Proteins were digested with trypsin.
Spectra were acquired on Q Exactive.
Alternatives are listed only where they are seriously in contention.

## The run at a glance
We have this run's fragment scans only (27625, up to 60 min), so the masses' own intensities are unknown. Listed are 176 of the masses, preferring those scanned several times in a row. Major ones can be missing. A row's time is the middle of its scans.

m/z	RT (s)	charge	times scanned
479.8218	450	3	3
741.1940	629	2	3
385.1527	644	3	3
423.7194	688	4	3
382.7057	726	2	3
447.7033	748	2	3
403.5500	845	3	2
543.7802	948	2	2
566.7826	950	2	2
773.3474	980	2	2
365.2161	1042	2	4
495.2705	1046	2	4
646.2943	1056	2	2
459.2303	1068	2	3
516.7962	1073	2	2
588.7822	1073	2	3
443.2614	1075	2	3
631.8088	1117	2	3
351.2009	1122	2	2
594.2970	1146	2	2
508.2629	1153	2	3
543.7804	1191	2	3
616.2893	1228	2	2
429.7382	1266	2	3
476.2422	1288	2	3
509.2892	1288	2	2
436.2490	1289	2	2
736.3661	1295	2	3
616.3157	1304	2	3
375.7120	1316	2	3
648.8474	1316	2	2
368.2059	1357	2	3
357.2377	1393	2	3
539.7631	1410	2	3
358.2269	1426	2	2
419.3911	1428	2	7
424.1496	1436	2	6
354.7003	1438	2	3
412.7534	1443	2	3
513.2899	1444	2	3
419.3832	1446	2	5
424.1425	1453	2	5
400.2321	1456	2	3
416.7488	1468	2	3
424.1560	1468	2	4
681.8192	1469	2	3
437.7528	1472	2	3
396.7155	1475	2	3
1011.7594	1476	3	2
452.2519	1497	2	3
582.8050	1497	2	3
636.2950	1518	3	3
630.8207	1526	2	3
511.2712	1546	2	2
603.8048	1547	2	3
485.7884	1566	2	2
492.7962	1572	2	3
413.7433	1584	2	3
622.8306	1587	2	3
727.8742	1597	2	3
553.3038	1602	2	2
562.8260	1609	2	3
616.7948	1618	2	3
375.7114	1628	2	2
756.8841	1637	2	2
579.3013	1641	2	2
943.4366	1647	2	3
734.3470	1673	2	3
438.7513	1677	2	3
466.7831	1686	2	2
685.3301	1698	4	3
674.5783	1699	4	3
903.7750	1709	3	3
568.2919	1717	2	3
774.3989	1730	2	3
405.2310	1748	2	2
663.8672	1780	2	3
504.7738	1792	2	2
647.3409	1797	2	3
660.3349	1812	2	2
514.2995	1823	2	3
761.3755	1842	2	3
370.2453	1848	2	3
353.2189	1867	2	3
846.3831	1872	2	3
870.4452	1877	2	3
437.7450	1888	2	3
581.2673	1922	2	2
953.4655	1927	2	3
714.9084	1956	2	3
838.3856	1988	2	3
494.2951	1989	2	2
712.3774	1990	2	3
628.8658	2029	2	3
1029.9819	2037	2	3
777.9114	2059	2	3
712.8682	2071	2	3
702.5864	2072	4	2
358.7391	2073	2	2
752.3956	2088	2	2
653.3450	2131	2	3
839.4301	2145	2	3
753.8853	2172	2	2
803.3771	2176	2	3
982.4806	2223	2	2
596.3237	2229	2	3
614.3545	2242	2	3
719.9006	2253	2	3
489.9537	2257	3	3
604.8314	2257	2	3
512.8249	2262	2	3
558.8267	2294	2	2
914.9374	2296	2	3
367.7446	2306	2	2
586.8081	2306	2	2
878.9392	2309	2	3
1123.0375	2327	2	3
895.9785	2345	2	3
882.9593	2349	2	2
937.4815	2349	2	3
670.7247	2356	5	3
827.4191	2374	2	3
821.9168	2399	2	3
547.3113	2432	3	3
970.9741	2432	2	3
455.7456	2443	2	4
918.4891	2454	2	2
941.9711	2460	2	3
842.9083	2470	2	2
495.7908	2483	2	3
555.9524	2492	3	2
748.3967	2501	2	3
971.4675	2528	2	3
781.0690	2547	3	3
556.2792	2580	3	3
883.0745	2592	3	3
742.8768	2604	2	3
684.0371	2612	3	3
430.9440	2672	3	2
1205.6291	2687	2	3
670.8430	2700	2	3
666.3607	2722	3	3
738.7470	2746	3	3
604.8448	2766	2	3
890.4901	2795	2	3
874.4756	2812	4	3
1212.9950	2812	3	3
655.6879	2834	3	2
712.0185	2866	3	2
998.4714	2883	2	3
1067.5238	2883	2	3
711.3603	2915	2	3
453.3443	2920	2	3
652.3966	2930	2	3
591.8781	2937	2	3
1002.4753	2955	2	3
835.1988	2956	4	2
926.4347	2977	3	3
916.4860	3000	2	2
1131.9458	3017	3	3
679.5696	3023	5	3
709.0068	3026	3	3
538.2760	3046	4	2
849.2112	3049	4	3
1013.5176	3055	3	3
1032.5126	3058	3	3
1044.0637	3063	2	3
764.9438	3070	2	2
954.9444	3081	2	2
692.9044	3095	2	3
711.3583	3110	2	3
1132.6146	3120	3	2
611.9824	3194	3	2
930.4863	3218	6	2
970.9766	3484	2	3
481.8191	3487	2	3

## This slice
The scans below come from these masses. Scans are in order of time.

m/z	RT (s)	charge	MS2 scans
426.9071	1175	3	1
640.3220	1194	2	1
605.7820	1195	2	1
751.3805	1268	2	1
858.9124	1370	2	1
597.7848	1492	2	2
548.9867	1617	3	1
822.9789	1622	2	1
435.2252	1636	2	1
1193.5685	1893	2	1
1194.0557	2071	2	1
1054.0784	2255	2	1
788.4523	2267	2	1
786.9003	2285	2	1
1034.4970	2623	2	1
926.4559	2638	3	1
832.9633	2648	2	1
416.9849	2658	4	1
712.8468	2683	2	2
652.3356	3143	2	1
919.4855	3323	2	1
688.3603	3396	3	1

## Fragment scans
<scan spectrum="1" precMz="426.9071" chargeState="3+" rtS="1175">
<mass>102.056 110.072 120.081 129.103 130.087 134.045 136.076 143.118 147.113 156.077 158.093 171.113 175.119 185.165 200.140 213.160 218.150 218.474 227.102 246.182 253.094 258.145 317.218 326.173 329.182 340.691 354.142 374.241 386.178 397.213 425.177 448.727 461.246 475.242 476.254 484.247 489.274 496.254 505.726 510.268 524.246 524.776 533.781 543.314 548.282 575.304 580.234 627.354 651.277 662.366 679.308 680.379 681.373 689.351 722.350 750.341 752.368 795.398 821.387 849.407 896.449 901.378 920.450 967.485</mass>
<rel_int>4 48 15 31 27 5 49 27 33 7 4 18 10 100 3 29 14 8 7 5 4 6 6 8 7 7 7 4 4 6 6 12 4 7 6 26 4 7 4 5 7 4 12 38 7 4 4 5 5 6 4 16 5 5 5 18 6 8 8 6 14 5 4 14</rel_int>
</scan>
Candidate peptides:
1. VIVATDHPEVAK [99%]
Assignments: Imm-E (102.056) | Imm-H (110.072) | y1-18 (129.103) | y1-17 (130.087) | internal VA-28 (143.118) | y1 (147.113) | internal VA (171.113) | a2 (185.165) | y2-18 (200.140) | b2 (213.160) | y2 (218.150) | internal PE (227.102) | internal DH (253.094) | y3 (317.218) | internal PEV (326.173) | y6^2 (340.691) | internal TDH (354.142) | internal ATDH (425.177) | y8^2 (448.727) | y9-18^2 (475.242) | y9^2 (484.247) | y10-18^2 (524.776) | y10^2 (533.781) | y5 (543.314) | y6-18 (662.366) | y6 (680.379) | y7 (795.398) | y8 (896.449) | y9 (967.485)

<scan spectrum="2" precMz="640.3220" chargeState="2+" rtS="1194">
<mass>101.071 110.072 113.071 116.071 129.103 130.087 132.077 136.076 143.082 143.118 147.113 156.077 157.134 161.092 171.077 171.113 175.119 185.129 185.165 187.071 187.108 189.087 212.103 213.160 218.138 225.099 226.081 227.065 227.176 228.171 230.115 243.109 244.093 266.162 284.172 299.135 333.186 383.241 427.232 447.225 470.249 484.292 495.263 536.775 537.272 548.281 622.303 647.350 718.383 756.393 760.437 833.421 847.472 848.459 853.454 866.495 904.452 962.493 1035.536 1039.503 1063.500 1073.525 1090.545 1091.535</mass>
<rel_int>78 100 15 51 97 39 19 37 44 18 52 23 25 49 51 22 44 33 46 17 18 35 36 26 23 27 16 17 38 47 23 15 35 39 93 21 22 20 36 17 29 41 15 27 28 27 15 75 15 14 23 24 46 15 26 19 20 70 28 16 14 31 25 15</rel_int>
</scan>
Candidate peptides: unknown

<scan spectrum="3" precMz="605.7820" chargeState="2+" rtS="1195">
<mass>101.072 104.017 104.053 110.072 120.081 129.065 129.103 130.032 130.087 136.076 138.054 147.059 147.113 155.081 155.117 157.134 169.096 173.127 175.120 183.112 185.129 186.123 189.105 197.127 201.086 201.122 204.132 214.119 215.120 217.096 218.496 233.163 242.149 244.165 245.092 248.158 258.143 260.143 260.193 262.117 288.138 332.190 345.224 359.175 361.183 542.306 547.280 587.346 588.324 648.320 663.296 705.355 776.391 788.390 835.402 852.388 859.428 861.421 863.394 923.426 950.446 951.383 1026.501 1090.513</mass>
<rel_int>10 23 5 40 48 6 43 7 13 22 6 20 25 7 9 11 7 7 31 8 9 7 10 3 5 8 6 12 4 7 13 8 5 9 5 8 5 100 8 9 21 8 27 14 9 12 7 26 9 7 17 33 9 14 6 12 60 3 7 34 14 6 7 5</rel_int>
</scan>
Candidate peptides:
1. C(pam)IAM(ox)GTSDGLR [99%]
Assignments: Imm-M (104.053) | a1 (147.059) | y1 (175.120) | a2 (260.143) | b2 (288.138) | y3 (345.224) | b3 (359.175) | y5 (547.280) | y7 (705.355) | y8-64 (788.390) | y8 (852.388) | y9-64 (859.428) | y9 (923.426)

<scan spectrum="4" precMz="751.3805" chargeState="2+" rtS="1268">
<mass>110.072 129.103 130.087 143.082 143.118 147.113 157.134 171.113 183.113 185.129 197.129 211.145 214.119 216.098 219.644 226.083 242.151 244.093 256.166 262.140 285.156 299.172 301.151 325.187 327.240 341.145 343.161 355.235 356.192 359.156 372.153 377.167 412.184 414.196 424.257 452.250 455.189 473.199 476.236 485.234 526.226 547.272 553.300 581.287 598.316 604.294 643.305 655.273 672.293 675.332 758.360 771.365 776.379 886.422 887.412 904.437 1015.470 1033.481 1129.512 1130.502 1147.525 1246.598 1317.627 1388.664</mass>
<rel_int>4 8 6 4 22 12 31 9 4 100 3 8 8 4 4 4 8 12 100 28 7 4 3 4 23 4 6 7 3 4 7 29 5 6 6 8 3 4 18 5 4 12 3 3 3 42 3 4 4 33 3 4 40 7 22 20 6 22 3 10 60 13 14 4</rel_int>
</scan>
Candidate peptides:
1. IAAVNEQTAGAVDDK [99%]
Assignments: y1-18 (129.103) | y1-17 (130.087) | internal AA (143.082) | internal AV-28 (143.118) | y1 (147.113) | a2 (157.134) | internal AV (171.113) | b2 (185.129) | internal VN (214.119) | internal NE-28 (216.098) | internal NE-18 (226.083) | internal AAV (242.151) | internal NE (244.093) | b3 (256.166) | y2 (262.140) | internal AVN (285.156) | internal AGAV (299.172) | internal QTA (301.151) | a4 (327.240) | internal VNE (343.161) | b4 (355.235) | internal AAVN (356.192) | y3-18 (359.156) | internal NEQ (372.153) | y3 (377.167) | internal AVNE (414.196) | b5-17 (452.250) | internal NEQT (473.199) | y4 (476.236) | y5 (547.272) | b6 (598.316) | y6 (604.294) | y7 (675.332) | y8 (776.379) | y9-18 (886.422) | y9-17 (887.412) | y9 (904.437) | y10-18 (1015.470) | y10 (1033.481) | y11-18 (1129.512) | y11-17 (1130.502) | y11 (1147.525) | y12 (1246.598) | y13 (1317.627) | y14 (1388.664)

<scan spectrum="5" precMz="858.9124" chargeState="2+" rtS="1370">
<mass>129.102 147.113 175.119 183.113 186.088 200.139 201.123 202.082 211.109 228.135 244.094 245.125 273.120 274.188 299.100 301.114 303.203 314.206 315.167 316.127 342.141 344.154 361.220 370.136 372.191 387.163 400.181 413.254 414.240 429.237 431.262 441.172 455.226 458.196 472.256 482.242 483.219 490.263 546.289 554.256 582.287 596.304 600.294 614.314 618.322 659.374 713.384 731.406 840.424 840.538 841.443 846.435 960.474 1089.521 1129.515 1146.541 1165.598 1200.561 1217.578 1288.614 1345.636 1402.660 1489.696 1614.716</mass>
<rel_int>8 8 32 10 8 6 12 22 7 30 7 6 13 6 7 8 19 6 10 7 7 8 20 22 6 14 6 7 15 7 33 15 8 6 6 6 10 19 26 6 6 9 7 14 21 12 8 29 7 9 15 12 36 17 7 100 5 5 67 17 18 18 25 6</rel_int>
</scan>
Candidate peptides:
1. INSGGAAGENDLQESVR [99%]
Assignments: y1 (175.119) | internal GGA (186.088) | a2 (200.139) | internal NS (202.082) | b2-17 (211.109) | b2 (228.135) | internal EN (244.094) | internal SGGA (273.120) | y2 (274.188) | internal GEN (301.114) | b3 (315.167) | internal NSGG (316.127) | y3 (361.220) | b4 (372.191) | y4-18 (472.256) | b6-18 (482.242) | b6-17 (483.219) | y4 (490.263) | b7-17 (554.256) | y11-18^2 (600.294) | y5 (618.322) | y6 (731.406) | y7 (846.435) | y8 (960.474) | y9 (1089.521) | y10-17 (1129.515) | y10 (1146.541) | y11-17 (1200.561) | y11 (1217.578) | y12 (1288.614) | y13 (1345.636) | y14 (1402.660) | y15 (1489.696)

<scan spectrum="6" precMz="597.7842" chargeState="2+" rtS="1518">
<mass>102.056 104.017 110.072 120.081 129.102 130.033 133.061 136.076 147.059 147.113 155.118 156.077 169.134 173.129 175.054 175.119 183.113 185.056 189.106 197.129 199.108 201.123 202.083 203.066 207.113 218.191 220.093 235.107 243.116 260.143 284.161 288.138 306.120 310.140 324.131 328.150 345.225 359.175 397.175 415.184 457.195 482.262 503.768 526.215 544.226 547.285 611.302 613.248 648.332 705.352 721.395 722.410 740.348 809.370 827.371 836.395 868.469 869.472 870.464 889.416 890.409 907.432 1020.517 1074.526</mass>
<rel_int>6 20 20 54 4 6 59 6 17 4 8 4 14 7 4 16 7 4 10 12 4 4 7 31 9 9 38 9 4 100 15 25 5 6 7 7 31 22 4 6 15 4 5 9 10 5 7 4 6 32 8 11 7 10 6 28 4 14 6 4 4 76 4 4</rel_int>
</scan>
Compared with scan 3, this peptide measures about 16.00 Da lighter. Recurring here: that scan's b2, b3, y1, y3, y5 and y7. Moved by the same mass: scan 3's y8 to 836.395, y9 to 907.432.
Candidate peptides:
1. C(pam)IAMGTSDGLR [99%]
Assignments: a1 (147.059) | y1 (175.119) | internal SD-18 (185.056) | internal SD (203.066) | a2 (260.143) | b2 (288.138) | y3 (345.225) | b3 (359.175) | y5 (547.285) | y6 (648.332) | y7 (705.352) | y8 (836.395) | y9-18 (889.416) | y9-17 (890.409) | y9 (907.432) | y10 (1020.517)

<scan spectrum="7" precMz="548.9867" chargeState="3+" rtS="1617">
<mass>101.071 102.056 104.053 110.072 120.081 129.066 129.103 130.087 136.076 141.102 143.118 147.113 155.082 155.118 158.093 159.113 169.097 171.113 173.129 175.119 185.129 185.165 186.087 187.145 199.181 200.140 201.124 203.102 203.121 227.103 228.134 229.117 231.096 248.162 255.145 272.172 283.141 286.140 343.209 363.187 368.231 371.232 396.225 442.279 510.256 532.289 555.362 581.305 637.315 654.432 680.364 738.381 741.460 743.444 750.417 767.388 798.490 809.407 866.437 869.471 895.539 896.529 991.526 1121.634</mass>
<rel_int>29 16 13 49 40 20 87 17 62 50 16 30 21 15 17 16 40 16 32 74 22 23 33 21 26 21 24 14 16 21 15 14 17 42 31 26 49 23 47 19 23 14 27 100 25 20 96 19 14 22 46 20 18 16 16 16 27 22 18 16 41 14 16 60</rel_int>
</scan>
Candidate peptides:
1. PANIKPEPGSVLVAPR [99%]
Assignments: Imm-E (102.056) | a2 (141.102) | internal VA-28 (143.118) | internal PG (155.082) | y1-17 (158.093) | b2 (169.097) | internal VA (171.113) | y1 (175.119) | internal AN (186.087) | internal NI-28 (200.140) | internal PE (227.103) | internal NI (228.134) | a3 (255.145) | y2 (272.172) | b3 (283.141) | y3 (343.209) | a4 (368.231) | y7^2 (371.232) | b4 (396.225) | y4 (442.279) | y5 (555.362) | y6 (654.432) | y7 (741.460) | b7 (750.417) | y8 (798.490) | y9 (895.539) | b10 (991.526) | y11 (1121.634)

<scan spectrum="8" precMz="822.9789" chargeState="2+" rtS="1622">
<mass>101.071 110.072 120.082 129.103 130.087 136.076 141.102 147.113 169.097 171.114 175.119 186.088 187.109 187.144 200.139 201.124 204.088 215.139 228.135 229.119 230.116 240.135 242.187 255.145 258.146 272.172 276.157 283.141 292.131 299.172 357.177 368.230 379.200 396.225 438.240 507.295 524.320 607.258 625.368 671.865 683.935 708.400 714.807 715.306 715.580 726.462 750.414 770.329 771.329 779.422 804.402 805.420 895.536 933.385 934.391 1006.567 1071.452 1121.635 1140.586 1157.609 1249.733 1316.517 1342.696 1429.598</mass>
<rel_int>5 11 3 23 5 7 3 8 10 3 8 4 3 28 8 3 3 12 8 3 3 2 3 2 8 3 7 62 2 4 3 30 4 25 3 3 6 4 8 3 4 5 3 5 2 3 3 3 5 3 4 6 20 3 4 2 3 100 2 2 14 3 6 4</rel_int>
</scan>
The same neutral mass as scan 7, at another charge and at about the same time. The peaks in common include scan 7's b2, b3, b4, b7, y1, y2, y9 and y11.
Candidate peptides:
1. PANIKPEPGSVLVAPR [90%]
Assignments: a2 (141.102) | b2 (169.097) | internal VA (171.114) | y1 (175.119) | internal AN (186.088) | internal SV (187.109) | internal NI-28 (200.139) | internal NI (228.135) | internal IK (242.187) | a3 (255.145) | y2 (272.172) | b3 (283.141) | internal ANI (299.172) | a4 (368.230) | b4-17 (379.200) | b4 (396.225) | b5-17 (507.295) | b5 (524.320) | y12^2 (625.368) | b7 (750.414) | y9 (895.536) | y10-18 (1006.567) | y11 (1121.635) | y12 (1249.733)

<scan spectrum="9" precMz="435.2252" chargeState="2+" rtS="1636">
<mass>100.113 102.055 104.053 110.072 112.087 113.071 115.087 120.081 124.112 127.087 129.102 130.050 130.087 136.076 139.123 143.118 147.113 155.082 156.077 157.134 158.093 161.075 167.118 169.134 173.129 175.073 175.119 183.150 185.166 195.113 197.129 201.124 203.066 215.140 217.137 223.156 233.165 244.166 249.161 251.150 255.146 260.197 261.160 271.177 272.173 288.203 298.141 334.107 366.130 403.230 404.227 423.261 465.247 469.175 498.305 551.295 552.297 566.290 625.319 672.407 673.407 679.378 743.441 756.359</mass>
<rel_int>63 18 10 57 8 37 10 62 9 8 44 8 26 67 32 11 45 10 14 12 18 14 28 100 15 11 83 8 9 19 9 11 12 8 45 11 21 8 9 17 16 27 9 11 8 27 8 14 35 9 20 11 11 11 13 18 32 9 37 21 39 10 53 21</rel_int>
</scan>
Candidate peptides:
1. LMSDYIK [90%]
Assignments: Imm-M (104.053) | y1-18 (129.102) | y1-17 (130.087) | Imm-Y (136.076) | y1 (147.113) | a2 (217.137) | y2 (260.197) | y3 (423.261) | y5 (625.319) | y6 (756.359)

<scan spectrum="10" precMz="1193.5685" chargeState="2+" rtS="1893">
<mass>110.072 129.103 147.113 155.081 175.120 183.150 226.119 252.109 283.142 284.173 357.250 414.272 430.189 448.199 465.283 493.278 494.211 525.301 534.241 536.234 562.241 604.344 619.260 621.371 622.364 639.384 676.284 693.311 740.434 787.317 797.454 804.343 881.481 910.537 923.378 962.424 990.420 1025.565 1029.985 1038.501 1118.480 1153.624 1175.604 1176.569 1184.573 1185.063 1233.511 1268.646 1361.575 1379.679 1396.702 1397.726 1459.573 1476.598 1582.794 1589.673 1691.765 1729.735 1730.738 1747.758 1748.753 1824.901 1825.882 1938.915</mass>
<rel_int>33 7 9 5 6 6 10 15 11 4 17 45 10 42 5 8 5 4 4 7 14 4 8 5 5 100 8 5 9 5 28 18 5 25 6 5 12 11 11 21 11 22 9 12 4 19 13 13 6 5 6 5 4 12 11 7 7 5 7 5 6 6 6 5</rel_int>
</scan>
Candidate peptides:
1. YFHNGGQWQDGADIGTPQGPIK [99%]
Assignments: Imm-H (110.072) | y1-18 (129.103) | y1 (147.113) | internal GP (155.081) | internal PQ (226.119) | internal HN (252.109) | a2 (283.142) | y3 (357.250) | y4 (414.272) | b3-18 (430.189) | b3 (448.199) | internal PQGPI (493.278) | y5-17 (525.301) | b4 (562.241) | b5 (619.260) | y6-17 (622.364) | y6 (639.384) | b6 (676.284) | y7 (740.434) | b7-17 (787.317) | y8 (797.454) | b7 (804.343) | y9 (910.537) | a8 (962.424) | b8 (990.420) | y10 (1025.565) | y20-17^2 (1029.985) | y20^2 (1038.501) | b9 (1118.480) | y12 (1153.624) | prec-18^2 (1184.573) | prec-17^2 (1185.063) | b10 (1233.511) | y13 (1268.646) | b12 (1361.575) | y14-17 (1379.679) | y14 (1396.702) | b13-17 (1459.573) | b13 (1476.598) | y15 (1582.794) | b14 (1589.673) | b16-18 (1729.735) | b16-17 (1730.738) | b16 (1747.758) | b16 M+1 (1748.753) | y18 (1824.901) | y19 (1938.915)

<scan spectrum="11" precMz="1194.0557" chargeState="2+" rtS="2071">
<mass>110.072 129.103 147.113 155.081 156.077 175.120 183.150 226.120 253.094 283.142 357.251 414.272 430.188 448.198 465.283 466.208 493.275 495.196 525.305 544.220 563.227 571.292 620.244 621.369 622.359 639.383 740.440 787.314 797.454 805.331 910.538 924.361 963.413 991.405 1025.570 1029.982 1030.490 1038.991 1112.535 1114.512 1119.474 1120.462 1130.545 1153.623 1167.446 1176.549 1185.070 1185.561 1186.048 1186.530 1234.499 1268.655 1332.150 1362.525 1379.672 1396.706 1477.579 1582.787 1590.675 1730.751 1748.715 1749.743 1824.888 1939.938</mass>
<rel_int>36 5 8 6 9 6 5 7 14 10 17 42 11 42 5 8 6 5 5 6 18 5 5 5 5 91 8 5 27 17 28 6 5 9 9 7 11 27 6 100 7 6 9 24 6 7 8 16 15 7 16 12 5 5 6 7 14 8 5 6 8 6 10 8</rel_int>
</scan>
Relative to scan 10, this peptide measures about 0.97 Da heavier. Shared peaks include that scan's y8, y9, y10, y12, y13, y14, y15 and y18. Shifted by that mass: that scan's b4 to 563.227, b5 to 620.244, b7 to 805.331, b8 to 991.405, b9 to 1119.474.
Candidate peptides:
1. YFHN(deam)GGQWQDGADIGTPQGPIK [99%]
Assignments: Imm-H (110.072) | y1-18 (129.103) | y1 (147.113) | internal GP (155.081) | internal PQ (226.120) | internal HN(deam) (253.094) | a2 (283.142) | y3 (357.251) | y4 (414.272) | b3-18 (430.188) | b3 (448.198) | internal PQGPI (493.275) | y5-17 (525.305) | b4 (563.227) | b5 (620.244) | y6-17 (622.359) | y6 (639.383) | y7 (740.440) | b7-18 (787.314) | y8 (797.454) | b7 (805.331) | y9 (910.538) | a8 (963.413) | b8 (991.405) | y10 (1025.570) | y20-18^2 (1029.982) | y20-17^2 (1030.490) | y20^2 (1038.991) | y21^2 (1112.535) | b9 (1119.474) | y12 (1153.623) | prec-18^2 (1185.070) | prec-17^2 (1185.561) | b10 (1234.499) | y13 (1268.655) | y14-17 (1379.672) | y14 (1396.706) | b13 (1477.579) | y15 (1582.787) | b14 (1590.675) | b16 (1748.715) | y18 (1824.888) | y19 (1939.938)

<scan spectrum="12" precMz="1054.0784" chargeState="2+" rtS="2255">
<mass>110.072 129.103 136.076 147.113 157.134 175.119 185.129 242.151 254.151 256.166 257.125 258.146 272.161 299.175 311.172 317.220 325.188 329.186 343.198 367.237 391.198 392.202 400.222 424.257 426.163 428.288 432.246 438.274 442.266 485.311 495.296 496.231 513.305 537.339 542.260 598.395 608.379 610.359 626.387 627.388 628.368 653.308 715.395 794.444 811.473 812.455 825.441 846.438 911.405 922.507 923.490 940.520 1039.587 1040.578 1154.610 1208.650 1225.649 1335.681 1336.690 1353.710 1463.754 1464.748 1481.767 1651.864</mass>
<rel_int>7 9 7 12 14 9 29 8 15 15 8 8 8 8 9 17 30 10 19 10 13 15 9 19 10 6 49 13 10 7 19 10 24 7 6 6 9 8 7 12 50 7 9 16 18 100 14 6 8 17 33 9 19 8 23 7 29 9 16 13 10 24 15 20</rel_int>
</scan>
Candidate peptides:
1. ALASLGIQQADVQPSPVN(deam)GLK [99%]
Assignments: y1-18 (129.103) | y1 (147.113) | a2 (157.134) | b2 (185.129) | internal IQ (242.151) | internal LAS-18 (254.151) | b3 (256.166) | internal QQ (257.125) | internal SLG (258.146) | internal LAS (272.161) | internal GIQ (299.175) | y3 (317.220) | b4-18 (325.188) | b4 (343.198) | y4 (432.246) | b5-18 (438.274) | a6 (485.311) | b6-18 (495.296) | b6 (513.305) | a7 (598.395) | b7-18 (608.379) | b7 (626.387) | y6 (628.368) | y7 (715.395) | y8-18 (794.444) | y8 (812.455) | y9-18 (922.507) | y9-17 (923.490) | y9 (940.520) | y10 (1039.587) | y11 (1154.610) | y12 (1225.649) | y13-18 (1335.681) | y13-17 (1336.690) | y13 (1353.710) | y14-18 (1463.754) | y14-17 (1464.748) | y14 (1481.767) | y16 (1651.864)

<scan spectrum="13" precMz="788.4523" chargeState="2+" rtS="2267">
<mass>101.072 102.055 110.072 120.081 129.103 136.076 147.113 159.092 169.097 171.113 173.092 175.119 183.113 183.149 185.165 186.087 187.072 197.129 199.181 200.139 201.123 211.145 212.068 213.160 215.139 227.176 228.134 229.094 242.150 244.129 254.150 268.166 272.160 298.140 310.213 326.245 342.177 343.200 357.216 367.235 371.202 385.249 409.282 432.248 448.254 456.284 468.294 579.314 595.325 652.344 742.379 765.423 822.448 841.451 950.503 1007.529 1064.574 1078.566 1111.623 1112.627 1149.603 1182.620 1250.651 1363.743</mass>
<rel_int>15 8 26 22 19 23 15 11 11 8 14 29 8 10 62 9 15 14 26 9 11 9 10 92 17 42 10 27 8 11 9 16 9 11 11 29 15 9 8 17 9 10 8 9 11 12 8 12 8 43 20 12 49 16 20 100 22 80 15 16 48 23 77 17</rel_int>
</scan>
Candidate peptides:
1. VLITAAGQGIGFTTAR [90%]
Assignments: Imm-Q (101.072) | Imm-F (120.081) | internal GI (171.113) | internal TA (173.092) | y1 (175.119) | a2 (185.165) | internal GQ (186.087) | internal IT-18 (197.129) | internal LI-28 (199.181) | b2 (213.160) | internal IT (215.139) | internal LI (227.176) | internal GIG (228.134) | internal TAA (244.129) | b3 (326.245) | internal ITAA (357.216) | b4-18 (409.282) | y4 (448.254) | y5 (595.325) | y6 (652.344) | y7 (765.423) | y8 (822.448) | y9 (950.503) | y10 (1007.529) | y11 (1078.566) | b12-17 (1111.623) | b12-17 M+1 (1112.627) | y12 (1149.603) | y13 (1250.651) | y14 (1363.743)

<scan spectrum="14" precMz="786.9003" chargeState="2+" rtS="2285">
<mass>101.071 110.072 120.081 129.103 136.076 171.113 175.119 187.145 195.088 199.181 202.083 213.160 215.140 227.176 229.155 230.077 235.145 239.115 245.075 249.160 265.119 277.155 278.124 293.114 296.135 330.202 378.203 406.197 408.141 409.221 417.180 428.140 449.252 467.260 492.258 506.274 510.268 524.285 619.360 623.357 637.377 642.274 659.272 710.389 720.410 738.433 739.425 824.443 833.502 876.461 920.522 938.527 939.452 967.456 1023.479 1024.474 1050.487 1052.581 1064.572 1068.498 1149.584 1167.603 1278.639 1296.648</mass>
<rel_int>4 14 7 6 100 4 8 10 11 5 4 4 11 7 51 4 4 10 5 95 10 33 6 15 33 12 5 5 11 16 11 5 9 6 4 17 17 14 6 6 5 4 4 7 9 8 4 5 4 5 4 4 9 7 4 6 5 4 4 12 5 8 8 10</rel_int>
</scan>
Candidate peptides:
1. IYEDNSLTIGHTPL [99%]
Assignments: Imm-H (110.072) | Imm-Y (136.076) | internal IG (171.113) | internal LT-28 (187.145) | internal GH (195.088) | internal NS (202.083) | internal LT (215.140) | y2 (229.155) | internal DN (230.077) | internal HT (239.115) | a2 (249.160) | internal YE-28 (265.119) | b2 (277.155) | internal GHT-18 (278.124) | internal YE (293.114) | internal GHT (296.135) | y3 (330.202) | a3 (378.203) | b3 (406.197) | internal YED (408.141) | internal TIGH (409.221) | y4-18 (449.252) | y4 (467.260) | y5-18 (506.274) | y5 (524.285) | y6-18 (619.360) | y6 (637.377) | y7-18 (720.410) | y9-18 (920.522) | y9 (938.527) | y10 (1052.581) | y11-18 (1149.584) | y11 (1167.603) | y12-18 (1278.639) | y12 (1296.648)

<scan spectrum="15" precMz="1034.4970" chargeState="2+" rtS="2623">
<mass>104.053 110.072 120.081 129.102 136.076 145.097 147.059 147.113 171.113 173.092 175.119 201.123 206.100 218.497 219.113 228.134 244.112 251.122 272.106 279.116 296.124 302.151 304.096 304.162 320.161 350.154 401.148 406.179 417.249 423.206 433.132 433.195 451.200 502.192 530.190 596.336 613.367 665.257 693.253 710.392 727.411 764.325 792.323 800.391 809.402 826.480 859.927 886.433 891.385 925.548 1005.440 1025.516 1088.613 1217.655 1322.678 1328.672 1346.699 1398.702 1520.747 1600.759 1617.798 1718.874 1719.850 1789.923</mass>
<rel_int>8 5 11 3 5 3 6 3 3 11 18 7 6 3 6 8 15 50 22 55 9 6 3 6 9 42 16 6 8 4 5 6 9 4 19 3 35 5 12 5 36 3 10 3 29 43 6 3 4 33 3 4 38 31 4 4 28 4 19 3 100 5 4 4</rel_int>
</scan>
Candidate peptides:
1. MFATPC(pam)EEYVVNPVLER [99%]
Assignments: Imm-M (104.053) | Imm-F (120.081) | Imm-Y (136.076) | internal AT-28 (145.097) | internal AT (173.092) | y1 (175.119) | internal FA (219.113) | internal PC(pam)-28 (244.112) | a2 (251.122) | internal PC(pam) (272.106) | b2 (279.116) | internal FAT-18 (302.151) | internal C(pam)E (304.096) | y2 (304.162) | internal FAT (320.161) | b3 (350.154) | internal PC(pam)E (401.148) | y3 (417.249) | a4 (423.206) | b4-18 (433.195) | b4 (451.200) | internal PC(pam)EE (530.190) | y5-17 (596.336) | y5 (613.367) | internal PC(pam)EEY (693.253) | y6 (727.411) | internal PC(pam)EEYV (792.323) | y13-18^2 (800.391) | y13^2 (809.402) | y7 (826.480) | y14^2 (859.927) | y15-18^2 (886.433) | y8 (925.548) | y9 (1088.613) | y10 (1217.655) | y11 (1346.699) | y12 (1520.747) | y13-17 (1600.759) | y13 (1617.798)

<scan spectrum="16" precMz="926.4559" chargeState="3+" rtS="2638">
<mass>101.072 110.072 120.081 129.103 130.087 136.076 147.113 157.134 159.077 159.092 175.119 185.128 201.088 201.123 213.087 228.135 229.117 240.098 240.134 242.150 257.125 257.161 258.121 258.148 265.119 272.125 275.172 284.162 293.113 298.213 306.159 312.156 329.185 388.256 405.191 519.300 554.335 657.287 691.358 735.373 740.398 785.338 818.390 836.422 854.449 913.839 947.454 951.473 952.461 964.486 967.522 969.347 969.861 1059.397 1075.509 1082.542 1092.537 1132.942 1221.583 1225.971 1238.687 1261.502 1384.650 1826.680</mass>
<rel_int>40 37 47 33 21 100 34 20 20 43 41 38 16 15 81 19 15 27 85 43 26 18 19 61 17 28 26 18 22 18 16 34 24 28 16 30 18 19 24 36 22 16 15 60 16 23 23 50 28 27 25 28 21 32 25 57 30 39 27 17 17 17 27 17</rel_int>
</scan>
Candidate peptides:
1. ALLQQGENLDPDVYEQQTSEMLQK [99%]
Assignments: Imm-Q (101.072) | y1-18 (129.103) | y1-17 (130.087) | Imm-Y (136.076) | y1 (147.113) | a2 (157.134) | b2 (185.128) | y2-18 (257.161) | y2-17 (258.148) | y2 (275.172) | b3 (298.213) | internal PDV (312.156) | y3 (388.256) | y4 (519.300) | b5 (554.335) | y6 (735.373) | b7 (740.398) | y7 (836.422) | b8 (854.449) | y8-17 (947.454) | y8 (964.486) | b9 (967.522) | y9-17 (1075.509) | b10 (1082.542) | y9 (1092.537) | y10 (1221.583) | y11 (1384.650)

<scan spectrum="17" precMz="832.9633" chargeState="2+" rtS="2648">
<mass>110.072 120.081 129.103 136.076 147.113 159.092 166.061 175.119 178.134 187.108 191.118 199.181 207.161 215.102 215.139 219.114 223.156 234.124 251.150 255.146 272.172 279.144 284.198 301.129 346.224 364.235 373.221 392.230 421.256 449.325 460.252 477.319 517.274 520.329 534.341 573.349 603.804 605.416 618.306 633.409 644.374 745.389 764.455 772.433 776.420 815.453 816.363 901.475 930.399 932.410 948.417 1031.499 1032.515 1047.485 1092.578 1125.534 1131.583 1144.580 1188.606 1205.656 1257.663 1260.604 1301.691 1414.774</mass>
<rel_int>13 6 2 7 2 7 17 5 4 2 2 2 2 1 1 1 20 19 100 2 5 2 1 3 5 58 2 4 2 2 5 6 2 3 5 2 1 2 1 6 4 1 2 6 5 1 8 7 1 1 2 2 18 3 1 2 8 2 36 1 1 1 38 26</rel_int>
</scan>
Candidate peptides:
1. LHILGVMEQAISTPR [99%]
Assignments: Imm-H (110.072) | y1 (175.119) | a2 (223.156) | b2 (251.150) | y2-17 (255.146) | y2 (272.172) | internal ILG (284.198) | b3-18 (346.224) | b3 (364.235) | y3 (373.221) | internal HILG (421.256) | a4 (449.325) | y4 (460.252) | b4 (477.319) | b5 (534.341) | a6 (605.416) | b6 (633.409) | y6 (644.374) | b7 (764.455) | y7 (772.433) | y14^2 (776.420) | y8 (901.475) | y9 (1032.515) | y10 (1131.583) | y11 (1188.606) | y12 (1301.691) | y13 (1414.774)

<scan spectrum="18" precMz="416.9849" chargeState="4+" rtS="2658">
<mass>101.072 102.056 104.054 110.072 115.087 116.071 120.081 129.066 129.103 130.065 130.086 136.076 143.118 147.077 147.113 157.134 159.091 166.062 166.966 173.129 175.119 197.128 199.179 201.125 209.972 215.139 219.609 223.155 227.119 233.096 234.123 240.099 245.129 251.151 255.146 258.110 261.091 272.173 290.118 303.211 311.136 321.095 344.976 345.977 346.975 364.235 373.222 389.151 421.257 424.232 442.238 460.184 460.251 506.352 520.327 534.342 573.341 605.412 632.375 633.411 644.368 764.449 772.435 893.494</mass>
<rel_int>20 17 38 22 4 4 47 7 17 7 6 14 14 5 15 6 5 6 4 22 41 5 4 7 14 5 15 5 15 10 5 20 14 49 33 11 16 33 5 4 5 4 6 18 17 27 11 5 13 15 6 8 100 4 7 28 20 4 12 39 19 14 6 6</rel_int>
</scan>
The same neutral mass as scan 17, at another charge and at about the same time. Shared peaks include that scan's b6, b7, y1, y2, y3, y4, y6 and y7.
Candidate peptides:
1. LHILGVMEQAISTPR [99%]
Assignments: Imm-Q (101.072) | Imm-E (102.056) | Imm-M (104.054) | Imm-H (110.072) | internal IS-28 (173.129) | y1 (175.119) | internal IS (201.125) | a2 (223.155) | internal ME-28 (233.096) | internal EQ-18 (240.099) | b2 (251.151) | y2-17 (255.146) | internal EQ (258.110) | internal ME (261.091) | y2 (272.173) | b3 (364.235) | y3 (373.222) | internal MEQ (389.151) | internal HILG (421.257) | y4-18 (442.238) | internal MEQA (460.184) | y4 (460.251) | b5 (534.342) | y5 (573.341) | a6 (605.412) | b6 (633.411) | y6 (644.368) | b7 (764.449) | y7 (772.435) | b8 (893.494)

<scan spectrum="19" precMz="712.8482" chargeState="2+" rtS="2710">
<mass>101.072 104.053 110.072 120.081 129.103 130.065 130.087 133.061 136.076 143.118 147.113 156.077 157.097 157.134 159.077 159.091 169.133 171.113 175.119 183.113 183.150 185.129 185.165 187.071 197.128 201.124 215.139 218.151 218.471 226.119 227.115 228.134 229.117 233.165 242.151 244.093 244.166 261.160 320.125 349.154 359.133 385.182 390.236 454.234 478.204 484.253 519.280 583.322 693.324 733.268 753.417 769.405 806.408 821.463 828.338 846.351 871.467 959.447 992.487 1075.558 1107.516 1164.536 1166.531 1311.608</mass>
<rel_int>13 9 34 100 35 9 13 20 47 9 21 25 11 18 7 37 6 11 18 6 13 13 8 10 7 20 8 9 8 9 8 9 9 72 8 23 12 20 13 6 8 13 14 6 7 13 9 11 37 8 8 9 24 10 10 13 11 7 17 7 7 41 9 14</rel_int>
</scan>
Candidate peptides:
1. IFGDWLC(pam)ETAAK [99%]
Assignments: Imm-F (120.081) | y1-18 (129.103) | y1-17 (130.087) | y1 (147.113) | Imm-W (159.091) | y2-17 (201.124) | y2 (218.151) | a2 (233.165) | b2 (261.160) | internal FGD (320.125) | internal GDW (359.133) | y4 (390.236) | y5 (519.280) | y6 (693.324) | y7 (806.408) | y8 (992.487) | y9 (1107.516) | y10 (1164.536) | y11 (1311.608)

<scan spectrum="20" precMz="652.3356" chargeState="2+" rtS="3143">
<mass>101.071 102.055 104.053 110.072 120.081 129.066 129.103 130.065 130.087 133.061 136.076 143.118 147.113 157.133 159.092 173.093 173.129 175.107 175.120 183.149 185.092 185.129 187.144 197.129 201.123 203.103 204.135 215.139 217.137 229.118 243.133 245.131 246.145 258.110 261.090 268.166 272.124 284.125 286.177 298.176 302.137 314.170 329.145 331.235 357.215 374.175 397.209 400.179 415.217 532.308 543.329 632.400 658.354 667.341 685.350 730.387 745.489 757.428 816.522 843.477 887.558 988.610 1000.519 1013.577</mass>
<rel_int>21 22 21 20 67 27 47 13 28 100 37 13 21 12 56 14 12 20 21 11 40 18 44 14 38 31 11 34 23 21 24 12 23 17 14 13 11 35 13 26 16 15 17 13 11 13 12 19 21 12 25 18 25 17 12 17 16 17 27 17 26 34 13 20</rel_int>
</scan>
Candidate peptides:
1. GAEAALTALEMIN [99%]
Assignments: a2 (101.071) | Imm-E (102.055) | Imm-M (104.053) | b2 (129.066) | y1 (133.061) | y2-17 (229.118) | y2 (246.145) | b3 (258.110) | b4 (329.145) | b5 (400.179) | b8-18 (667.341) | b8 (685.350)

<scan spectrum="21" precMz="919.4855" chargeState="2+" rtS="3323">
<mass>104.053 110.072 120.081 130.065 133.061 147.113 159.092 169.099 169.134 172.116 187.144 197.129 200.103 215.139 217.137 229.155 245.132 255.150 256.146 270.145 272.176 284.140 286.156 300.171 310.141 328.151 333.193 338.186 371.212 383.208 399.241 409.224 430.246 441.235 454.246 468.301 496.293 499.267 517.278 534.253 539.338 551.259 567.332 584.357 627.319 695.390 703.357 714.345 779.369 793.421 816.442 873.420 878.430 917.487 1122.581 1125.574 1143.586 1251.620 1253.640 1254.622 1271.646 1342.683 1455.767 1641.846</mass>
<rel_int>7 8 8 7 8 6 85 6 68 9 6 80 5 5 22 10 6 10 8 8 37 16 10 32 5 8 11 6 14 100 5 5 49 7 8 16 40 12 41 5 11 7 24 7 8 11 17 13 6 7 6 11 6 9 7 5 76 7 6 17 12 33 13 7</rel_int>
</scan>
Candidate peptides:
1. PVWLAQPETLWSPWK [99%]
Assignments: y1 (147.113) | Imm-W (159.092) | a2 (169.134) | internal TL-28 (187.144) | b2 (197.129) | internal AQ (200.103) | internal TL (215.139) | internal PW-28 (256.146) | internal WL-28 (272.176) | internal PW (284.140) | internal VW (286.156) | internal WL (300.171) | internal PET-18 (310.141) | internal PET (328.151) | y2 (333.193) | b3 (383.208) | internal VWL (399.241) | y3 (430.246) | internal PETL (441.235) | a4 (468.301) | b4 (496.293) | y4-18 (499.267) | y4 (517.278) | a5 (539.338) | b5 (567.332) | y10-18^2 (627.319) | b6 (695.390) | y5 (703.357) | internal PETLWS (714.345) | y6 (816.442) | y7 (917.487) | y9-18 (1125.574) | y9 (1143.586) | y10-18 (1253.640) | y10-17 (1254.622) | y10 (1271.646) | y11 (1342.683) | y12 (1455.767) | y13 (1641.846)

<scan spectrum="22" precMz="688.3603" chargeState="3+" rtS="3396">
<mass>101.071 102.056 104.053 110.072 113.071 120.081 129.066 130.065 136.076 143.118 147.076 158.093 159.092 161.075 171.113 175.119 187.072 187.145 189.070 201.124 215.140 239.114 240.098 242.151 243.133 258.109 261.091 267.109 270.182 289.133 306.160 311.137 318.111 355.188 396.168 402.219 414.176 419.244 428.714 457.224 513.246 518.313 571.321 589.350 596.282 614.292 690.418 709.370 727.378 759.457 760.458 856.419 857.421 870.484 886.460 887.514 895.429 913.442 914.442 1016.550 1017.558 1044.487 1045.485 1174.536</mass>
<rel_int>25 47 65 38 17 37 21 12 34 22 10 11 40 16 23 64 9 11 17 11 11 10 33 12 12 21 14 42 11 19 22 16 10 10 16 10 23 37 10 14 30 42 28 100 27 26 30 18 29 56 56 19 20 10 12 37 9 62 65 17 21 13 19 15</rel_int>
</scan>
Candidate peptides:
1. HEFVTLEGMEQAVAVIMR as its M+3 isotope [90%]
Assignments: Imm-Q (101.071) | Imm-E (102.056) | Imm-M (104.053) | Imm-H (110.072) | Imm-F (120.081) | internal AV-28 (143.118) | y1-17 (158.093) | internal GM-28 (161.075) | internal AV (171.113) | y1 (175.119) | internal EG (187.072) | internal TL-28 (187.145) | internal GM (189.070) | internal VT (201.124) | internal TL (215.140) | a2 (239.114) | internal EQ-18 (240.098) | internal AVA (242.151) | internal LE (243.133) | internal EQ (258.109) | internal ME (261.091) | b2 (267.109) | internal VAV (270.182) | y2-17 (289.133) | y2 (306.160) | internal EGM (318.111) | b6-18^2 (355.188) | b3-18 (396.168) | y3-17 (402.219) | b3 (414.176) | y3 (419.244) | b7^2 (428.714) | b8^2 (457.224) | b4 (513.246) | y4 (518.313) | y5 (589.350) | b5-18 (596.282) | b5 (614.292) | b6-18 (709.370) | b6 (727.378) | y7 (759.457) | y7 M+1 (760.458) | b7 (856.419) | b7 M+1 (857.421) | y8-17 (870.484) | y8 (887.514) | b8-18 (895.429) | b8 (913.442) | b8 M+1 (914.442) | y9 (1016.550) | y9 M+1 (1017.558) | b9 (1044.487) | b9 M+1 (1045.485)

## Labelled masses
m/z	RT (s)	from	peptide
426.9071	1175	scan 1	VIVATDHPEVAK
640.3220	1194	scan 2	unassigned
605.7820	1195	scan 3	C(pam)IAM(ox)GTSDGLR
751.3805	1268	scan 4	IAAVNEQTAGAVDDK
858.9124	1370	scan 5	INSGGAAGENDLQESVR
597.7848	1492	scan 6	C(pam)IAMGTSDGLR
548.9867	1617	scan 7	PANIKPEPGSVLVAPR
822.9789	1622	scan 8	PANIKPEPGSVLVAPR
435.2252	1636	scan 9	LMSDYIK
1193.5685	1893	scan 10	YFHNGGQWQDGADIGTPQGPIK
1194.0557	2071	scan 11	YFHN(deam)GGQWQDGADIGTPQGPIK
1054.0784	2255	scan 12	ALASLGIQQADVQPSPVN(deam)GLK
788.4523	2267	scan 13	VLITAAGQGIGFTTAR
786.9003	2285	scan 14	IYEDNSLTIGHTPL
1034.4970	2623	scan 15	MFATPC(pam)EEYVVNPVLER
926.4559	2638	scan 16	ALLQQGENLDPDVYEQQTSEMLQK
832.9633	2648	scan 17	LHILGVMEQAISTPR
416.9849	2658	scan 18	LHILGVMEQAISTPR
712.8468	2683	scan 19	IFGDWLC(pam)ETAAK
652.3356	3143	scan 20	GAEAALTALEMIN
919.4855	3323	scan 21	PVWLAQPETLWSPWK
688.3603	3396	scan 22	HEFVTLEGMEQAVAVIMR as its M+3 isotope